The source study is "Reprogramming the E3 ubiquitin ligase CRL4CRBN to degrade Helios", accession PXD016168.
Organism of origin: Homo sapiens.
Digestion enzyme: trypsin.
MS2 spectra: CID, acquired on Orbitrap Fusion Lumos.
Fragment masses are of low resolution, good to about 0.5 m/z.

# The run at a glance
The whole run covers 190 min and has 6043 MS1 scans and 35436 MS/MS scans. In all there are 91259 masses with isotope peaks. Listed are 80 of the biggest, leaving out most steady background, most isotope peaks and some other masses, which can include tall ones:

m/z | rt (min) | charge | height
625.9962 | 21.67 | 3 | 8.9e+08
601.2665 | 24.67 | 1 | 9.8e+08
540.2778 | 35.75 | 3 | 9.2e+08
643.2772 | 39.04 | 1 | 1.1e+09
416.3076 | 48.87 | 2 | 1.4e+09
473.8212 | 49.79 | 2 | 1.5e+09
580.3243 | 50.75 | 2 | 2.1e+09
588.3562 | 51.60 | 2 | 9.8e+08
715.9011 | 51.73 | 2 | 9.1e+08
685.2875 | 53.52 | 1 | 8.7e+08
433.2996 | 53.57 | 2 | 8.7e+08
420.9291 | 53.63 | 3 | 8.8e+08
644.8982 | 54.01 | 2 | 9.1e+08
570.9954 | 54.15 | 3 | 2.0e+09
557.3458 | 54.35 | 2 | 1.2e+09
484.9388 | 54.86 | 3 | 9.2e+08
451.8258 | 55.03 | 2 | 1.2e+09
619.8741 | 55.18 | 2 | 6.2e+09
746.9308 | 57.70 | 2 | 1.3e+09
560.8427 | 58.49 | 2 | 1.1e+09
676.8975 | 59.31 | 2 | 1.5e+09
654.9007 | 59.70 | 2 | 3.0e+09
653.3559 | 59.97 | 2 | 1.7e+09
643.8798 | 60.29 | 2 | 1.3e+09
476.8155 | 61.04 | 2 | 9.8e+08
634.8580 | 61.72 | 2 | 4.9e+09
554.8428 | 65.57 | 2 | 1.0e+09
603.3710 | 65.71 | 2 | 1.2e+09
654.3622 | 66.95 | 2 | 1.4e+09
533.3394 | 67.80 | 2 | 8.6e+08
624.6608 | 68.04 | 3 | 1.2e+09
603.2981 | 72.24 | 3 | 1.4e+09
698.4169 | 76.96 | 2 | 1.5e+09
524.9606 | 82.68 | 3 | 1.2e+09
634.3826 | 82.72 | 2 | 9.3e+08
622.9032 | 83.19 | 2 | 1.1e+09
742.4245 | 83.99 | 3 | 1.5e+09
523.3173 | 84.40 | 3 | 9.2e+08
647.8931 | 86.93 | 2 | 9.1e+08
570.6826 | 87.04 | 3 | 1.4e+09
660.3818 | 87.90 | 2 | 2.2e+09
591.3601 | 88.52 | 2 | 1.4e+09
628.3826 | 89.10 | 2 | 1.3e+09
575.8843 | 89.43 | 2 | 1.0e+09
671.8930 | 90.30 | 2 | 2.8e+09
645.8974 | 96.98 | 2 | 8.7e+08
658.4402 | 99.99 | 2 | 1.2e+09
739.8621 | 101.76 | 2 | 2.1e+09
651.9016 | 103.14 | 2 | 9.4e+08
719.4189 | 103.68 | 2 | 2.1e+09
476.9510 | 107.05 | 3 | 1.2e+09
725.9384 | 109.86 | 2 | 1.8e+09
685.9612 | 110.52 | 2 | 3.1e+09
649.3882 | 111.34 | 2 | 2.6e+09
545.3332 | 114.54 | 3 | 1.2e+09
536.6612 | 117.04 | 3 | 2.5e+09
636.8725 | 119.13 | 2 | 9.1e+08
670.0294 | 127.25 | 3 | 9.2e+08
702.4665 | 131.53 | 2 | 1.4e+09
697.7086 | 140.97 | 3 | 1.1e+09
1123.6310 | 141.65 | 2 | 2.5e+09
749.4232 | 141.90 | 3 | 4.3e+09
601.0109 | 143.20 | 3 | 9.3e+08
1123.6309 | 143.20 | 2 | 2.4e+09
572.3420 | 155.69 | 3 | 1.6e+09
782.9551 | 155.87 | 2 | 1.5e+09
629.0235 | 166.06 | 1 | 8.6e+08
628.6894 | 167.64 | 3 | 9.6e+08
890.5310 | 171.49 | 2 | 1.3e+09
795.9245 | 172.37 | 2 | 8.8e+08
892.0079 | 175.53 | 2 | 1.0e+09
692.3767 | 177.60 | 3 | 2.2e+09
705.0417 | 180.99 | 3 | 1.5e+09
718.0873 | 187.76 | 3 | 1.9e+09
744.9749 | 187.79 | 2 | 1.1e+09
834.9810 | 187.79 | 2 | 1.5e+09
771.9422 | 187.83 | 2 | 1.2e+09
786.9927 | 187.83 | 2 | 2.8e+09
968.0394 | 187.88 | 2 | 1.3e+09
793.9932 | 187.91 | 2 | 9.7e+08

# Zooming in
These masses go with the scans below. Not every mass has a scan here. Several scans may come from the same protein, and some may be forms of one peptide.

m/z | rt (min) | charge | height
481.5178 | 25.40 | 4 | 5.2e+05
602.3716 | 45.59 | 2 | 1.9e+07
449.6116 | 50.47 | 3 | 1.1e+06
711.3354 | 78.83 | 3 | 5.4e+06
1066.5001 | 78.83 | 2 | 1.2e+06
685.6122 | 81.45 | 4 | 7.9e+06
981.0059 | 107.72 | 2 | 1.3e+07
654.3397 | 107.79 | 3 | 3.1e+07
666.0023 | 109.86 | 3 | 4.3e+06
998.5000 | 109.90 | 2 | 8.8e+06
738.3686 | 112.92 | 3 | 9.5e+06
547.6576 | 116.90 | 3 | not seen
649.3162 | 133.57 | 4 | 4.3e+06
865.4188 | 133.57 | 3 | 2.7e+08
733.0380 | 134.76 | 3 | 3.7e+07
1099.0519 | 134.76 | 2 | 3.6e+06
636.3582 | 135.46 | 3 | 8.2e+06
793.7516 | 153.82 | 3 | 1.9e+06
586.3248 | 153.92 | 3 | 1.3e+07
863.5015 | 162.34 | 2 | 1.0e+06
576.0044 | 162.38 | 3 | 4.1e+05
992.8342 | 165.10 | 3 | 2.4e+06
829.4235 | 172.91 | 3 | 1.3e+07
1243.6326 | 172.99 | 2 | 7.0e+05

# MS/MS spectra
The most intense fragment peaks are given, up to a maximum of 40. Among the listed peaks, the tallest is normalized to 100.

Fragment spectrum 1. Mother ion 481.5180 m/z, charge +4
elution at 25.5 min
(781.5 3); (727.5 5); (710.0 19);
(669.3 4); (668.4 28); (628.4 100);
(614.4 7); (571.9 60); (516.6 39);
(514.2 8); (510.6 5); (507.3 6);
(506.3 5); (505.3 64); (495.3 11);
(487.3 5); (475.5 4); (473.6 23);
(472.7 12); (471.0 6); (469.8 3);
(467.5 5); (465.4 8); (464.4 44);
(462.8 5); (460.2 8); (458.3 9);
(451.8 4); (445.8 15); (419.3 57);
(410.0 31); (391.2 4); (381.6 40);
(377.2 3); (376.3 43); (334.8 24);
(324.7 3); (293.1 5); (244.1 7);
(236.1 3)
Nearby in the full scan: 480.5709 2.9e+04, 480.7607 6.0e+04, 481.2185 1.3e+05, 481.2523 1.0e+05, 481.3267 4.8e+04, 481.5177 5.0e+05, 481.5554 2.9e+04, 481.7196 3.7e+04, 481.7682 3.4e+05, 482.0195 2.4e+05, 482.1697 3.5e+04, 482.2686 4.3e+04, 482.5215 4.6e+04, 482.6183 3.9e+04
Peaks accounted for:
  334.8 y3^2+
  376.3 y1
  377.2 y1 iso1
  381.6 b8^3+
  391.2 y4^2+
  419.3 b9^3+
  473.6 b10^3+
  487.3 y2-H2O
  495.3 b2
  505.3 y2
  506.3 y2 iso1
  514.2 b7^2+
  571.9 b8^2+
  628.4 b9^2+
  668.4 y3
  669.3 y3 iso1
  710.0 b10^2+
  781.5 y4
Best candidate: [TMT6plex]-QHPQAHVDIYEK[TMT6plex]
Probability: 0.99
Source protein: Isoform 3 of NADPH:adrenodoxin oxidoreductase, mitochondrial (FDXR, P22570-3) (or a close relative)

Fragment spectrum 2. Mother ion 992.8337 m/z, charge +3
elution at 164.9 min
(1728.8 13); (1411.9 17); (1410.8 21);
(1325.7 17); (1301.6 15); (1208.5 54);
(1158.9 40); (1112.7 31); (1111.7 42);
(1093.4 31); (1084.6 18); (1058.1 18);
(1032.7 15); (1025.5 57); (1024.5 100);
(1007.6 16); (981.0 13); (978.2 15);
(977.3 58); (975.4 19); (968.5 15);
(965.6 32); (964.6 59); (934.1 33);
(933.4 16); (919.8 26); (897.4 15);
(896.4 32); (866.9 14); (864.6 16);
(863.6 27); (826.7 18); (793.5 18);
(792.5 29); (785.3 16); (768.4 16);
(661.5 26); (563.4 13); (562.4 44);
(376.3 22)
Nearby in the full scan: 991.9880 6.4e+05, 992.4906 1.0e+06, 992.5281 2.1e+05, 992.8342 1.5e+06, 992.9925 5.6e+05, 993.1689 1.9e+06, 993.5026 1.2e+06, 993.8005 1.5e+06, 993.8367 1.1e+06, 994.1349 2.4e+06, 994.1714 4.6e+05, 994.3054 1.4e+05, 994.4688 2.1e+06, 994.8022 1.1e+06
Peaks accounted for:
  376.3 y1
  562.4 y2
  563.4 y2 iso1
  661.5 y3
  768.4 b4
  792.5 y4
  793.5 y4 iso1
  826.7 y13^2+
  863.6 y5
  864.6 y5 iso1
  896.4 b5
  897.4 b5 iso1
  933.4 b15^2+
  964.6 y6
  965.6 y6 iso1
  977.3 y16^2+
  1024.5 b6
  1025.5 b6 iso1
  1093.4 b18^2+
  1111.7 y7
  1112.7 y7 iso1
  1158.9 b19^2+
  1208.5 b20^2+
  1301.6 b21^2+
  1325.7 b9
  1728.8 b14
Best candidate: [TMT6plex]-NYNFQQPGFTSGTGHFTAMVWK[TMT6plex]
Probability: 0.99
Source protein: Golgi-associated plant pathogenesis-related protein 1 (GLIPR2, Q9H4G4)

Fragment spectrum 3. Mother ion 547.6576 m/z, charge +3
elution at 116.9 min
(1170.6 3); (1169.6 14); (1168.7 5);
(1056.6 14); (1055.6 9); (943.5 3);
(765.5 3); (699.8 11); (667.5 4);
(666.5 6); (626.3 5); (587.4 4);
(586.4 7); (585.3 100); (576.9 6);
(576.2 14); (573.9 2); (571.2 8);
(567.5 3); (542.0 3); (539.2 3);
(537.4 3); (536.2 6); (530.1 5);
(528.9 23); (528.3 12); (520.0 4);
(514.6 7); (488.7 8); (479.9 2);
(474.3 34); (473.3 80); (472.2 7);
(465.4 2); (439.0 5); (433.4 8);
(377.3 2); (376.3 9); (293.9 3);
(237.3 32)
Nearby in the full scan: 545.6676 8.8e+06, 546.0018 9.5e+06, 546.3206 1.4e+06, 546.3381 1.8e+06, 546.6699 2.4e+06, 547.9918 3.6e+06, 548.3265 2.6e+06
Peaks accounted for:
  237.3 y2^2+
  293.9 y3^2+
  376.3 y1
  377.3 y1 iso1
  473.3 y2
  474.3 y2 iso1
  528.3 b9^2+
  585.3 b10^2+
  699.8 y10^2+
  1055.6 b9
  1168.7 b10
Best candidate: NEFTITHVLIPK[TMT6plex]
Probability: 0.80
Competing matches: other (prob. 0.20)
Source protein: STAM-binding protein (STAMBP, O95630), if the peptide is right

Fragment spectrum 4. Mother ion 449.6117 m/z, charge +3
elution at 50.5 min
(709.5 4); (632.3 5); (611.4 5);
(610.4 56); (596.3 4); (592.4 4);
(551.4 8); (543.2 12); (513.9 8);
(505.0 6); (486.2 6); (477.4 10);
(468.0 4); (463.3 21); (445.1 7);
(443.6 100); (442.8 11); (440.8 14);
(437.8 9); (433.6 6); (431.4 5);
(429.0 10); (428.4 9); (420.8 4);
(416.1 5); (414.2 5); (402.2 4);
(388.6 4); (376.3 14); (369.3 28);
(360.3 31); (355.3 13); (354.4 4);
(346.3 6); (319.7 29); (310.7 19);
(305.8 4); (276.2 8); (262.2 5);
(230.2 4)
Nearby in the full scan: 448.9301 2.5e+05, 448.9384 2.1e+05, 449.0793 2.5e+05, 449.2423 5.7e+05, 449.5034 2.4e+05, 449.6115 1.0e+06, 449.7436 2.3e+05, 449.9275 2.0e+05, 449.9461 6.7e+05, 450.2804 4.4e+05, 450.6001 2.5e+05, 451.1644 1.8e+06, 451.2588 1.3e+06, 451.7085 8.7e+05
Peaks accounted for:
  276.2 b3^2+
  310.7 b4-H2O^2+
  319.7 b4^2+
  355.3 y4^2+
  360.3 b5-H2O^2+
  369.3 b5^2+
  376.3 y1
  414.2 b2
  442.8 b6^2+
  443.6 prec-H2O^3+
  463.3 y2
  477.4 b7-H2O^2+
  551.4 b3
  592.4 y3-H2O
  610.4 y3
  611.4 y3 iso1
  709.5 y4
Best candidate: [TMT6plex]-IAHSVFSK[TMT6plex]
Probability: 0.99
Source protein: Long-chain fatty acid transport protein 1 (SLC27A1, Q6PCB7)

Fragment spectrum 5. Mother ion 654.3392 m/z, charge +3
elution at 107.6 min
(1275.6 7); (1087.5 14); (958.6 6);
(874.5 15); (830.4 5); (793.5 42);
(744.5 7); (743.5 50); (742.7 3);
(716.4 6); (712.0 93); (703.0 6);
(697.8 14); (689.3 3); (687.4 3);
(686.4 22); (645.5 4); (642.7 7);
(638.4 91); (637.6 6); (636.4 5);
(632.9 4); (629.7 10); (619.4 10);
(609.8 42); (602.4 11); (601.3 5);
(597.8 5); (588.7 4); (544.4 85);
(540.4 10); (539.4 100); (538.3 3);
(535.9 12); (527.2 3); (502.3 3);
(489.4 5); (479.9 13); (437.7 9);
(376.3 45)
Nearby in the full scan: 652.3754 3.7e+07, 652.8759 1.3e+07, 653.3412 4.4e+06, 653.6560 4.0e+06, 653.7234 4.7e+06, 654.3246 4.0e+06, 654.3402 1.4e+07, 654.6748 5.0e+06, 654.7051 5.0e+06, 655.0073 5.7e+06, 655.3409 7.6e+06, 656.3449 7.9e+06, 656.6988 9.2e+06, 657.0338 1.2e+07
Peaks accounted for:
  376.3 y1
  437.7 y5^2+
  479.9 b6^2+
  489.4 b2
  502.3 y6^2+
  539.4 y2
  540.4 y2 iso1
  544.4 b7^2+
  602.4 b3
  609.8 b8^2+
  629.7 b9-H2O^2+ or b9-NH3^2+
  638.4 b9^2+
  686.4 y3
  687.4 y3 iso1
  703.0 b10-H2O^2+
  712.0 b10^2+
  716.4 b4
  743.5 y4
  744.5 y4 iso1
  793.5 b11^2+
  830.4 b5
  874.5 y5
  958.6 b6
  1087.5 b7
  1275.6 b9
Best candidate: [TMT6plex]-C[Carbamidomethyl]VINNQEMGFYK[TMT6plex]
Probability: 0.99
Source protein: Spectrin beta chain, non-erythrocytic 1 (SPTBN1, Q01082)

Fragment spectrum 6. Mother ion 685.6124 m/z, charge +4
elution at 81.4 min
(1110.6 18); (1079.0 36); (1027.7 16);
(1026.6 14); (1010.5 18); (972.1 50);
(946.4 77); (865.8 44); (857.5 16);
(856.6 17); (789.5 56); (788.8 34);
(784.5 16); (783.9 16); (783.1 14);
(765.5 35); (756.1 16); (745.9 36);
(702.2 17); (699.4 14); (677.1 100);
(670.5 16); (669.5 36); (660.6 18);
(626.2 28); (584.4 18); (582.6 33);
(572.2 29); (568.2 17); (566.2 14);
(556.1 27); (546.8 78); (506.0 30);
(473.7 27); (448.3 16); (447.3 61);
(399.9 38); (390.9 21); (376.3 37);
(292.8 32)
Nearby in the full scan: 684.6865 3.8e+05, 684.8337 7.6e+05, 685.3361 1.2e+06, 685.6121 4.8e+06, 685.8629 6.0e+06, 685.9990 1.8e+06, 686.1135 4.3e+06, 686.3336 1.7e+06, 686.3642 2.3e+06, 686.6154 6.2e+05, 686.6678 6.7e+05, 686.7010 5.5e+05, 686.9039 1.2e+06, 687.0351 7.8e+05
Peaks accounted for:
  292.8 y3^2+
  376.3 y1
  399.9 y5^2+
  447.3 y2
  448.3 y2 iso1
  506.0 y7^2+
  572.2 y13^3+
  582.6 b8^2+
  584.4 y3
  626.2 b9^2+
  669.5 b10^2+ or b4
  699.4 y4
  702.2 y10^2+
  783.9 b12^2+
  788.8 y12^2+ or b19^3+
  856.6 b13-H2O^2+
  865.8 b13^2+
  1010.5 y7
  1026.6 b7
  1079.0 b17^2+
Best candidate: [TMT6plex]-NVIIWGNHSSTQYPDVN[Deamidated]HAK[TMT6plex]
Probability: 0.98
Source protein: Malate dehydrogenase, cytoplasmic (MDH1, P40925)

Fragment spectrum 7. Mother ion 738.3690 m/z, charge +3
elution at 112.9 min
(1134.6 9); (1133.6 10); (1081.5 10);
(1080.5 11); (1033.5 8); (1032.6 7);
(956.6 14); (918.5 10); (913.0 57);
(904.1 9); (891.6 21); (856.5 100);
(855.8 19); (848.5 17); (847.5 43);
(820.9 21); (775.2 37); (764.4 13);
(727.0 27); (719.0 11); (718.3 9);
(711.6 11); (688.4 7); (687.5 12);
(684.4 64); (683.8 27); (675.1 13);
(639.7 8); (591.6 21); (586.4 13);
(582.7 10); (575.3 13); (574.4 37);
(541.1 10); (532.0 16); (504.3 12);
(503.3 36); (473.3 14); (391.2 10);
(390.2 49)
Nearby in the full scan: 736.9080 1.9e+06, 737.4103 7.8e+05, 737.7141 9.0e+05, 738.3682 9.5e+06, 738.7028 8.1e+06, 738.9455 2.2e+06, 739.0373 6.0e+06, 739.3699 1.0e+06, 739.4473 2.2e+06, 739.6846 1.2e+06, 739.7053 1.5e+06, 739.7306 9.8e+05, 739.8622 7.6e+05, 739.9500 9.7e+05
Peaks accounted for:
  390.2 y3
  391.2 y3 iso1
  503.3 y4
  504.3 y4 iso1
  574.4 y5
  575.3 y5 iso1
  586.4 b3-H2O
  591.6 b8^2+
  683.8 b10^2+
  687.5 y6
  847.5 y7
  848.5 y7 iso1
  855.8 b13^2+
  918.5 y8
  1032.6 y9
  1080.5 b7
  1081.5 b7 iso1
  1133.6 y10
  1134.6 y10 iso1
Best candidate: [TMT6plex]-PNYDM[Oxidation]TLTNAC[Carbamidomethyl]IALSQR
Probability: 0.99
Source protein: Leukotriene A-4 hydrolase (LTA4H, P09960)

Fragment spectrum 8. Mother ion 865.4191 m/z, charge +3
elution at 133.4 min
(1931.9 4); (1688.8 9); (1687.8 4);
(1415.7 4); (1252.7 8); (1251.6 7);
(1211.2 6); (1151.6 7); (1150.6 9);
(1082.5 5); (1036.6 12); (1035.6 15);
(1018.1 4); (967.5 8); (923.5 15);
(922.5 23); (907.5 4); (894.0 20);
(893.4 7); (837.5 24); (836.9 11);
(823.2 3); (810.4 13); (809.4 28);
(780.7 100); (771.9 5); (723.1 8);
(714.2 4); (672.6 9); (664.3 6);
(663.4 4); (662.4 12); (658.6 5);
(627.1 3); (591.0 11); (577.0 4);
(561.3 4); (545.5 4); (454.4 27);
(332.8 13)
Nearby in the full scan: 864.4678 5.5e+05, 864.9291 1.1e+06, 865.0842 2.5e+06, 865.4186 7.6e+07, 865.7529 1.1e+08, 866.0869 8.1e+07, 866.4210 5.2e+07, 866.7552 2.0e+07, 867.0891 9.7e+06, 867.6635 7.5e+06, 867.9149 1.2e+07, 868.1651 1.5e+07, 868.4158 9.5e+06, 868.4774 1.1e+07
Peaks accounted for:
  332.8 b3^2+
  454.4 b5^2+
  561.3 y4
  591.0 b7^2+
  662.4 y5
  663.4 y5 iso1
  664.3 b3
  672.6 b8^2+
  723.1 b9^2+
  780.7 b10^2+
  809.4 y6
  810.4 y6 iso1
  836.9 b11^2+
  907.5 b5
  922.5 y7
  923.5 y7 iso1
  1035.6 y8
  1036.6 y8 iso1
  1082.5 b15^2+
  1150.6 y9
  1151.6 y9 iso1
  1251.6 y10
  1687.8 y13
Best candidate: [TMT6plex]-RYDQDLC[Carbamidomethyl]YTDILFTEQER
Probability: 0.99
Source protein: 116 kDa U5 small nuclear ribonucleoprotein component (EFTUD2, Q15029)

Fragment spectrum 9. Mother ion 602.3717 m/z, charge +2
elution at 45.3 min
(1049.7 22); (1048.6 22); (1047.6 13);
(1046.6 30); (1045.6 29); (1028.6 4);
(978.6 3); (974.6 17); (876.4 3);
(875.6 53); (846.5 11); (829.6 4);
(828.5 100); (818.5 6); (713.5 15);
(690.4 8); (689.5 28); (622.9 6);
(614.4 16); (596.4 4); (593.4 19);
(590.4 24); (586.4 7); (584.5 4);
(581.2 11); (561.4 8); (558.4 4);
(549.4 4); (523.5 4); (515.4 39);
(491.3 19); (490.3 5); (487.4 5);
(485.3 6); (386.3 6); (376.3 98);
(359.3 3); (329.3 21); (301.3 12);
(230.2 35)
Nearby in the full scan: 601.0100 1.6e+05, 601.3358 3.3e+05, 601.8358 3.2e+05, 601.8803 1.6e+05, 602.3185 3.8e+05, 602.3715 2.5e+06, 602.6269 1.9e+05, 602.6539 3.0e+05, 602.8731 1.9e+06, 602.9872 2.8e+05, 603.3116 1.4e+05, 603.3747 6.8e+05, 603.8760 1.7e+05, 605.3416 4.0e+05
Peaks accounted for:
  301.3 a1
  329.3 b1
  359.3 y1-NH3
  376.3 y1
  386.3 b2
  487.4 a3
  491.3 y2
  515.4 b3
  586.4 a4
  590.4 y3
  593.4 prec-H2O^2+
  596.4 b4-H2O
  614.4 b4
  689.5 y4
  690.4 y4 iso1
  713.5 b5
  818.5 y5
  828.5 b6
  829.6 b6 iso1
  875.6 y6
  876.4 y6 iso1
Best candidate: [TMT6plex]-VGEVVDK[TMT6plex]
Probability: 0.99
Source protein: Protein SAAL1 (SAAL1, Q96ER3)

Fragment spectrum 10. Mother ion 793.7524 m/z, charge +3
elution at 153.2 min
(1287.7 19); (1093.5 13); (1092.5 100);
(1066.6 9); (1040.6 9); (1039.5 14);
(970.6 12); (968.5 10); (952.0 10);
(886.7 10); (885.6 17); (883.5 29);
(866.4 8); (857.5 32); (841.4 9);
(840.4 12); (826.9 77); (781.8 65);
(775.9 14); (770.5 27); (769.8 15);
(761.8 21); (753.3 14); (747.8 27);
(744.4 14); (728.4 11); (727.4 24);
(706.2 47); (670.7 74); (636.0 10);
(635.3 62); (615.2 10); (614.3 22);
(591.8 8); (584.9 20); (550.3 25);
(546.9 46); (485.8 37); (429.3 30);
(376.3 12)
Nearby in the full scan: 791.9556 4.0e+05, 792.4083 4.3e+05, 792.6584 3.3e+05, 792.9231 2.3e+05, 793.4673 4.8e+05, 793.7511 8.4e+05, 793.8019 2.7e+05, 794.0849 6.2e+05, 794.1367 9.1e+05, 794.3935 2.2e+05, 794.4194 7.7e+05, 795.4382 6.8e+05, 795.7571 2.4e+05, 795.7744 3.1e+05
Peaks accounted for:
  376.3 y1
  485.8 b7^2+
  546.9 y7^2+
  550.3 b8^2+
  584.9 b9-H2O^2+
  635.3 b10-H2O^2+
  727.4 b5-NH3
  728.4 b5-NH3 iso1
  744.4 b5
  753.3 y4
  761.8 y11^2+
  840.4 b6-NH3
  857.5 b6
  866.4 y5
  970.6 b7
  1092.5 y7
  1093.5 y7 iso1
  1287.7 b10
Best candidate: [TMT6plex]-SEVQAIIESTPELDM[Oxidation]DK[TMT6plex]
Probability: 0.90
Source protein: C-Jun-amino-terminal kinase-interacting protein 4 (SPAG9, O60271)

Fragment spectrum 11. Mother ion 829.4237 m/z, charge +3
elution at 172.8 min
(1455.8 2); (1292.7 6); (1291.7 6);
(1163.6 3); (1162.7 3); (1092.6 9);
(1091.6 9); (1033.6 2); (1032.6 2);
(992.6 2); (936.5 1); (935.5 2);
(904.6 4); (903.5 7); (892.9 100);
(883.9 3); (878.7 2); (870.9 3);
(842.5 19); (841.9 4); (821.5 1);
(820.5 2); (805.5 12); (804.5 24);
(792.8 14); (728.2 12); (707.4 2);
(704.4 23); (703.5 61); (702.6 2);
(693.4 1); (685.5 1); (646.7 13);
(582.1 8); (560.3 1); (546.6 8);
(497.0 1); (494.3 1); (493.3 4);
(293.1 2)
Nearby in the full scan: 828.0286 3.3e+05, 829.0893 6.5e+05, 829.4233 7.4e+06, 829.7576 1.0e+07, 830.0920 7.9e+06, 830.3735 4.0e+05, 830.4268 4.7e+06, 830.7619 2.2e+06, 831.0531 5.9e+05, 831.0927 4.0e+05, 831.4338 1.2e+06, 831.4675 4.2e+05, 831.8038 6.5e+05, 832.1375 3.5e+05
Peaks accounted for:
  546.6 b8^2+
  560.3 b3
  582.1 b9^2+
  646.7 b10^2+
  703.5 y4
  704.4 y4 iso1
  707.4 b4
  728.2 b11^2+
  792.8 b12^2+
  804.5 y5
  805.5 y5 iso1
  820.5 b5
  841.9 b13^2+
  892.9 b14^2+
  903.5 y6
  904.6 y6 iso1
  935.5 b6
  936.5 b6 iso1
  992.6 b7
  1032.6 y7
  1091.6 b8
  1162.7 b9
  1291.7 b10
  1292.7 b10 iso1
Best candidate: [TMT6plex]-C[Carbamidomethyl]VAFLDGVAEYEVTPDDK[TMT6plex]
Probability: 0.99
Source protein: G protein-coupled receptor kinase 6 (GRK6, P43250)

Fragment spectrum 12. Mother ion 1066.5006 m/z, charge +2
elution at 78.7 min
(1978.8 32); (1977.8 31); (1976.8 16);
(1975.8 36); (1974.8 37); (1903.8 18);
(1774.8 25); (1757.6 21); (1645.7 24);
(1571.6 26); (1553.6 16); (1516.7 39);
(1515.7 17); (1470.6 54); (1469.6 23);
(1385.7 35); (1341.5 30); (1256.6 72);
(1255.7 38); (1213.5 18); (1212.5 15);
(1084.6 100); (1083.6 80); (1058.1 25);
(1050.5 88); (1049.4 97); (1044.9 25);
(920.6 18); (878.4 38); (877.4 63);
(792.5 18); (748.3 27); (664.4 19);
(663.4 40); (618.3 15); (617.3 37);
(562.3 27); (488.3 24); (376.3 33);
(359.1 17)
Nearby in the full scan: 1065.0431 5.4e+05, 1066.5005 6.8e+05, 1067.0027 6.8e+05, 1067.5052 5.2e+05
Peaks accounted for:
  359.1 b1
  376.3 y1
  488.3 b2
  562.3 y2
  617.3 b3
  618.3 b3 iso1
  663.4 y3
  664.4 y3 iso1
  748.3 b4
  792.5 y4
  877.4 b5
  878.4 b5 iso1
  920.6 y5
  1049.4 b7
  1083.6 y6
  1212.5 b8
  1255.7 y8
  1469.6 b10
  1515.7 y10
  1553.6 b11-NH3
Best candidate: [TMT6plex]-EEEMEGDYQETWK[TMT6plex]
Probability: 0.99
Source protein: Elongin-A (ELOA, Q14241)

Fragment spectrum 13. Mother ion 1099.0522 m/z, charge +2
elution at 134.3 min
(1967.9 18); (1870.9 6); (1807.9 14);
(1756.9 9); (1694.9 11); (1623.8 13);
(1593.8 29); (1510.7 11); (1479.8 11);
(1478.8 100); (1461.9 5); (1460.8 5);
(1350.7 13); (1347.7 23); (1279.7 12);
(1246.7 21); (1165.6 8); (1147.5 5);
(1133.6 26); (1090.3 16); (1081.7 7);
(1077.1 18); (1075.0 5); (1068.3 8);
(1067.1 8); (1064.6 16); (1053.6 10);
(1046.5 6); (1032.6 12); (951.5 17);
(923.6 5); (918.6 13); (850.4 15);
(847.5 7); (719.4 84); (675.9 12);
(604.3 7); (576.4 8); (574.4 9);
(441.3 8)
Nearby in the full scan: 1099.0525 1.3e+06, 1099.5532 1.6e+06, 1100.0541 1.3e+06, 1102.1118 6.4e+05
Relative to scan 7, this peptide measures about 16.00 Da lighter. Shared peaks include scan 7's y5, y7, y8, y9 and y10. Shifted by that mass: that scan's b7 to 1064.6.
Peaks accounted for:
  441.3 b2
  574.4 y5
  576.4 a3
  604.3 b3
  719.4 b4
  847.5 y7
  850.4 b5
  918.6 y8
  923.6 a6
  951.5 b6
  1032.6 y9
  1046.5 b7-H2O
  1064.6 b7
  1090.3 prec-H2O^2+
  1133.6 y10
  1147.5 b8-H2O
  1165.6 b8
  1246.7 y11
  1279.7 b9
  1347.7 y12
  1350.7 b10
  1460.8 y13-H2O
  1461.9 y13-H2O iso1
  1478.8 y13
  1479.8 y13 iso1
  1510.7 b11
  1593.8 y14
  1623.8 b12
  1694.9 b13
  1756.9 y15
  1807.9 b14
  1870.9 y16
Best candidate: [TMT6plex]-PNYDMTLTNAC[Carbamidomethyl]IALSQR
Probability: 0.99
Source protein: Leukotriene A-4 hydrolase (LTA4H, P09960)

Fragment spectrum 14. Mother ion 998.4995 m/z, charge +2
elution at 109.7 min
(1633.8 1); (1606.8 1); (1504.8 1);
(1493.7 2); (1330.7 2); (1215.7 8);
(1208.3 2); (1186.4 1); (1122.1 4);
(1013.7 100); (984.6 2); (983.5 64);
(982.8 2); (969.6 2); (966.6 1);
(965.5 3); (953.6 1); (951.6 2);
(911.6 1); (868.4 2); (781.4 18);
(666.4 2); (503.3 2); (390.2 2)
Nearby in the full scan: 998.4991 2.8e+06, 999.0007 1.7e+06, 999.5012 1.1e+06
Peaks accounted for:
  390.2 b1
  503.3 b2
  666.4 b3
  781.4 b4
  868.4 b5
  965.5 b6-H2O
  966.6 b6-H2O iso1
  983.5 b6
  984.6 b6 iso1
  1013.7 y9
  1215.7 y11
  1493.7 y13
  1504.8 b11
  1633.8 b12
Best candidate: [TMT6plex]-C[Carbamidomethyl]LYDSDPPTLLETSR
Probability: 0.99
Source protein: Protein SAAL1 (SAAL1, Q96ER3)

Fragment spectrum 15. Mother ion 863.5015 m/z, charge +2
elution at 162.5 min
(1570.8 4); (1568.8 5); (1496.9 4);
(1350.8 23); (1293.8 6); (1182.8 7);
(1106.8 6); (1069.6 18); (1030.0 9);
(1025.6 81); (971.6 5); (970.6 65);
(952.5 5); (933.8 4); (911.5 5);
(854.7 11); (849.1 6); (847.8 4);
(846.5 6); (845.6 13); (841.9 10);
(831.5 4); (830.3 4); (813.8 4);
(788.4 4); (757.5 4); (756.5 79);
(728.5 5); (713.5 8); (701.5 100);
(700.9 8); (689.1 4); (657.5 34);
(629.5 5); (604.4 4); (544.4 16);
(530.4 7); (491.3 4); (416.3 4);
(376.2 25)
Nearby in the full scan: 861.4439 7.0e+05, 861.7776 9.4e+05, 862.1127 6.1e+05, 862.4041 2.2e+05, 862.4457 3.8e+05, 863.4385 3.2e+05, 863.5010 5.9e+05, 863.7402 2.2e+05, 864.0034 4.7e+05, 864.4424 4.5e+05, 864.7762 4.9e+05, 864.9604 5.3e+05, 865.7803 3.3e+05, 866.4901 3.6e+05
Peaks accounted for:
  376.2 y1
  416.3 b1
  491.3 y2
  544.4 b2
  604.4 y3
  629.5 a3
  657.5 b3
  701.5 y4
  728.5 a4
  756.5 b4
  757.5 b4 iso1
  854.7 prec-H2O^2+
  952.5 y7-H2O
  970.6 y7
  971.6 y7 iso1
  1025.6 b7
  1069.6 y8
  1182.8 y9
  1293.8 y10-NH3
  1350.8 b10
Best candidate: [TMT6plex]-WQIVPGDPLDK[TMT6plex]
Probability: 0.99
Source protein: 116 kDa U5 small nuclear ribonucleoprotein component (EFTUD2, Q15029)

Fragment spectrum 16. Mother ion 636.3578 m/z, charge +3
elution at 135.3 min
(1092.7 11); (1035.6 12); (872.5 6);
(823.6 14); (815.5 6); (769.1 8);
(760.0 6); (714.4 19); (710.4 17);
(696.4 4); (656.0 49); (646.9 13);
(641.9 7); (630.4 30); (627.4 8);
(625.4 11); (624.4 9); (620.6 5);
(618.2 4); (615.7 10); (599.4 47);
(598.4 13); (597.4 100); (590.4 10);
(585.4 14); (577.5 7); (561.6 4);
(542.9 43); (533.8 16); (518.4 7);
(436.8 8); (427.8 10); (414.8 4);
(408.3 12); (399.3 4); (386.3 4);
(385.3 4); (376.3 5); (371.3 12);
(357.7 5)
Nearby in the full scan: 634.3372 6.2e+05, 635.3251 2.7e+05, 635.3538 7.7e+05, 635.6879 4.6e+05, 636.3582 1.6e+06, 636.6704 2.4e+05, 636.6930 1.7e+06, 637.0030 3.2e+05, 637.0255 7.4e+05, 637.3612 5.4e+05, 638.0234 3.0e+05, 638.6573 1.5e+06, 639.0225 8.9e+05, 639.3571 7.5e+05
Peaks accounted for:
  357.7 b4^2+
  371.3 y3
  408.3 b5^2+
  436.8 b6^2+
  518.4 y9^2+
  533.8 b8-H2O^2+
  542.9 b8^2+
  577.5 b3
  590.4 b9-H2O^2+
  597.4 y5
  598.4 y5 iso1
  599.4 b9^2+
  630.4 prec-H2O^3+
  646.9 b10-H2O^2+
  656.0 b10^2+
  696.4 b4-H2O
  710.4 y6
  714.4 b4
  760.0 b12-H2O^2+
  769.1 b12^2+
  815.5 b5
  823.6 y7
  872.5 b6
  1035.6 y9
  1092.7 y10
Best candidate: [TMT6plex]-FLSHTGPDLIPEVPR
Probability: 0.99
Source protein: G protein-coupled receptor kinase 6 (GRK6, P43250)

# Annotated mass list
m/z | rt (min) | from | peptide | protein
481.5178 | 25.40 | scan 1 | [TMT6plex]-QHPQAHVDIYEK[TMT6plex] | FDXR (or a close relative)
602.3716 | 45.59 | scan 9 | [TMT6plex]-VGEVVDK[TMT6plex] | SAAL1
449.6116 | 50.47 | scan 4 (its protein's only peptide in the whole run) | [TMT6plex]-IAHSVFSK[TMT6plex] | SLC27A1 (rests on one peptide)
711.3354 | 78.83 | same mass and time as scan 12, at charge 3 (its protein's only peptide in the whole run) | [TMT6plex]-EEEMEGDYQETWK[TMT6plex] | ELOA (rests on one peptide)
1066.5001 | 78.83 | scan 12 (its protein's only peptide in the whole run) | [TMT6plex]-EEEMEGDYQETWK[TMT6plex] | ELOA (rests on one peptide)
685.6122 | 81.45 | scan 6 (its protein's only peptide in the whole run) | [TMT6plex]-NVIIWGNHSSTQYPDVN[Deamidated]HAK[TMT6plex] | MDH1 (rests on one peptide)
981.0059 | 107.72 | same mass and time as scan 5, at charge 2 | [TMT6plex]-C[Carbamidomethyl]VINNQEMGFYK[TMT6plex] | SPTBN1
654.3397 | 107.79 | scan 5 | [TMT6plex]-C[Carbamidomethyl]VINNQEMGFYK[TMT6plex] | SPTBN1
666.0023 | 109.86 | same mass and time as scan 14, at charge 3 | [TMT6plex]-C[Carbamidomethyl]LYDSDPPTLLETSR | SAAL1
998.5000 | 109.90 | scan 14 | [TMT6plex]-C[Carbamidomethyl]LYDSDPPTLLETSR | SAAL1
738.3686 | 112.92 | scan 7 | [TMT6plex]-PNYDM[Oxidation]TLTNAC[Carbamidomethyl]IALSQR | LTA4H
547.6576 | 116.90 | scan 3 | NEFTITHVLIPK[TMT6plex] (uncertain) | STAMBP, if the peptide is right
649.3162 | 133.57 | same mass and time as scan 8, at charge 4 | [TMT6plex]-RYDQDLC[Carbamidomethyl]YTDILFTEQER | EFTUD2
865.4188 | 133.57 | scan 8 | [TMT6plex]-RYDQDLC[Carbamidomethyl]YTDILFTEQER | EFTUD2
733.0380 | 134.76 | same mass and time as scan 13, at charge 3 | [TMT6plex]-PNYDMTLTNAC[Carbamidomethyl]IALSQR | LTA4H
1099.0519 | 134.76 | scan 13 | [TMT6plex]-PNYDMTLTNAC[Carbamidomethyl]IALSQR | LTA4H
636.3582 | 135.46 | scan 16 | [TMT6plex]-FLSHTGPDLIPEVPR | GRK6
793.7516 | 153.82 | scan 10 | [TMT6plex]-SEVQAIIESTPELDM[Oxidation]DK[TMT6plex] | SPAG9
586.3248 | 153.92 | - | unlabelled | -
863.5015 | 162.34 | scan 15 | [TMT6plex]-WQIVPGDPLDK[TMT6plex] | EFTUD2
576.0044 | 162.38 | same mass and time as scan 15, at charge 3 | [TMT6plex]-WQIVPGDPLDK[TMT6plex] | EFTUD2
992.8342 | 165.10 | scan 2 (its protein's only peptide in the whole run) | [TMT6plex]-NYNFQQPGFTSGTGHFTAMVWK[TMT6plex] | GLIPR2 (rests on one peptide)
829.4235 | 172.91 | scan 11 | [TMT6plex]-C[Carbamidomethyl]VAFLDGVAEYEVTPDDK[TMT6plex] | GRK6
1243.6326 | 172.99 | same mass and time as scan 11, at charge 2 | [TMT6plex]-C[Carbamidomethyl]VAFLDGVAEYEVTPDDK[TMT6plex] | GRK6

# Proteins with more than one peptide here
- Scans 8 and 15: 2 peptides of 116 kDa U5 small nuclear ribonucleoprotein component (EFTUD2, Q15029). These scans cover residues 160-177 and 904-914 of its 972 residues.
- Scans 9 and 14: 2 peptides of Protein SAAL1 (SAAL1, Q96ER3). These scans cover residues 144-158 and 203-209 of its 474 residues.
- Scans 11 and 16: 2 peptides of G protein-coupled receptor kinase 6 (GRK6, P43250). These scans cover residues 80-97 and 109-123 of its 576 residues.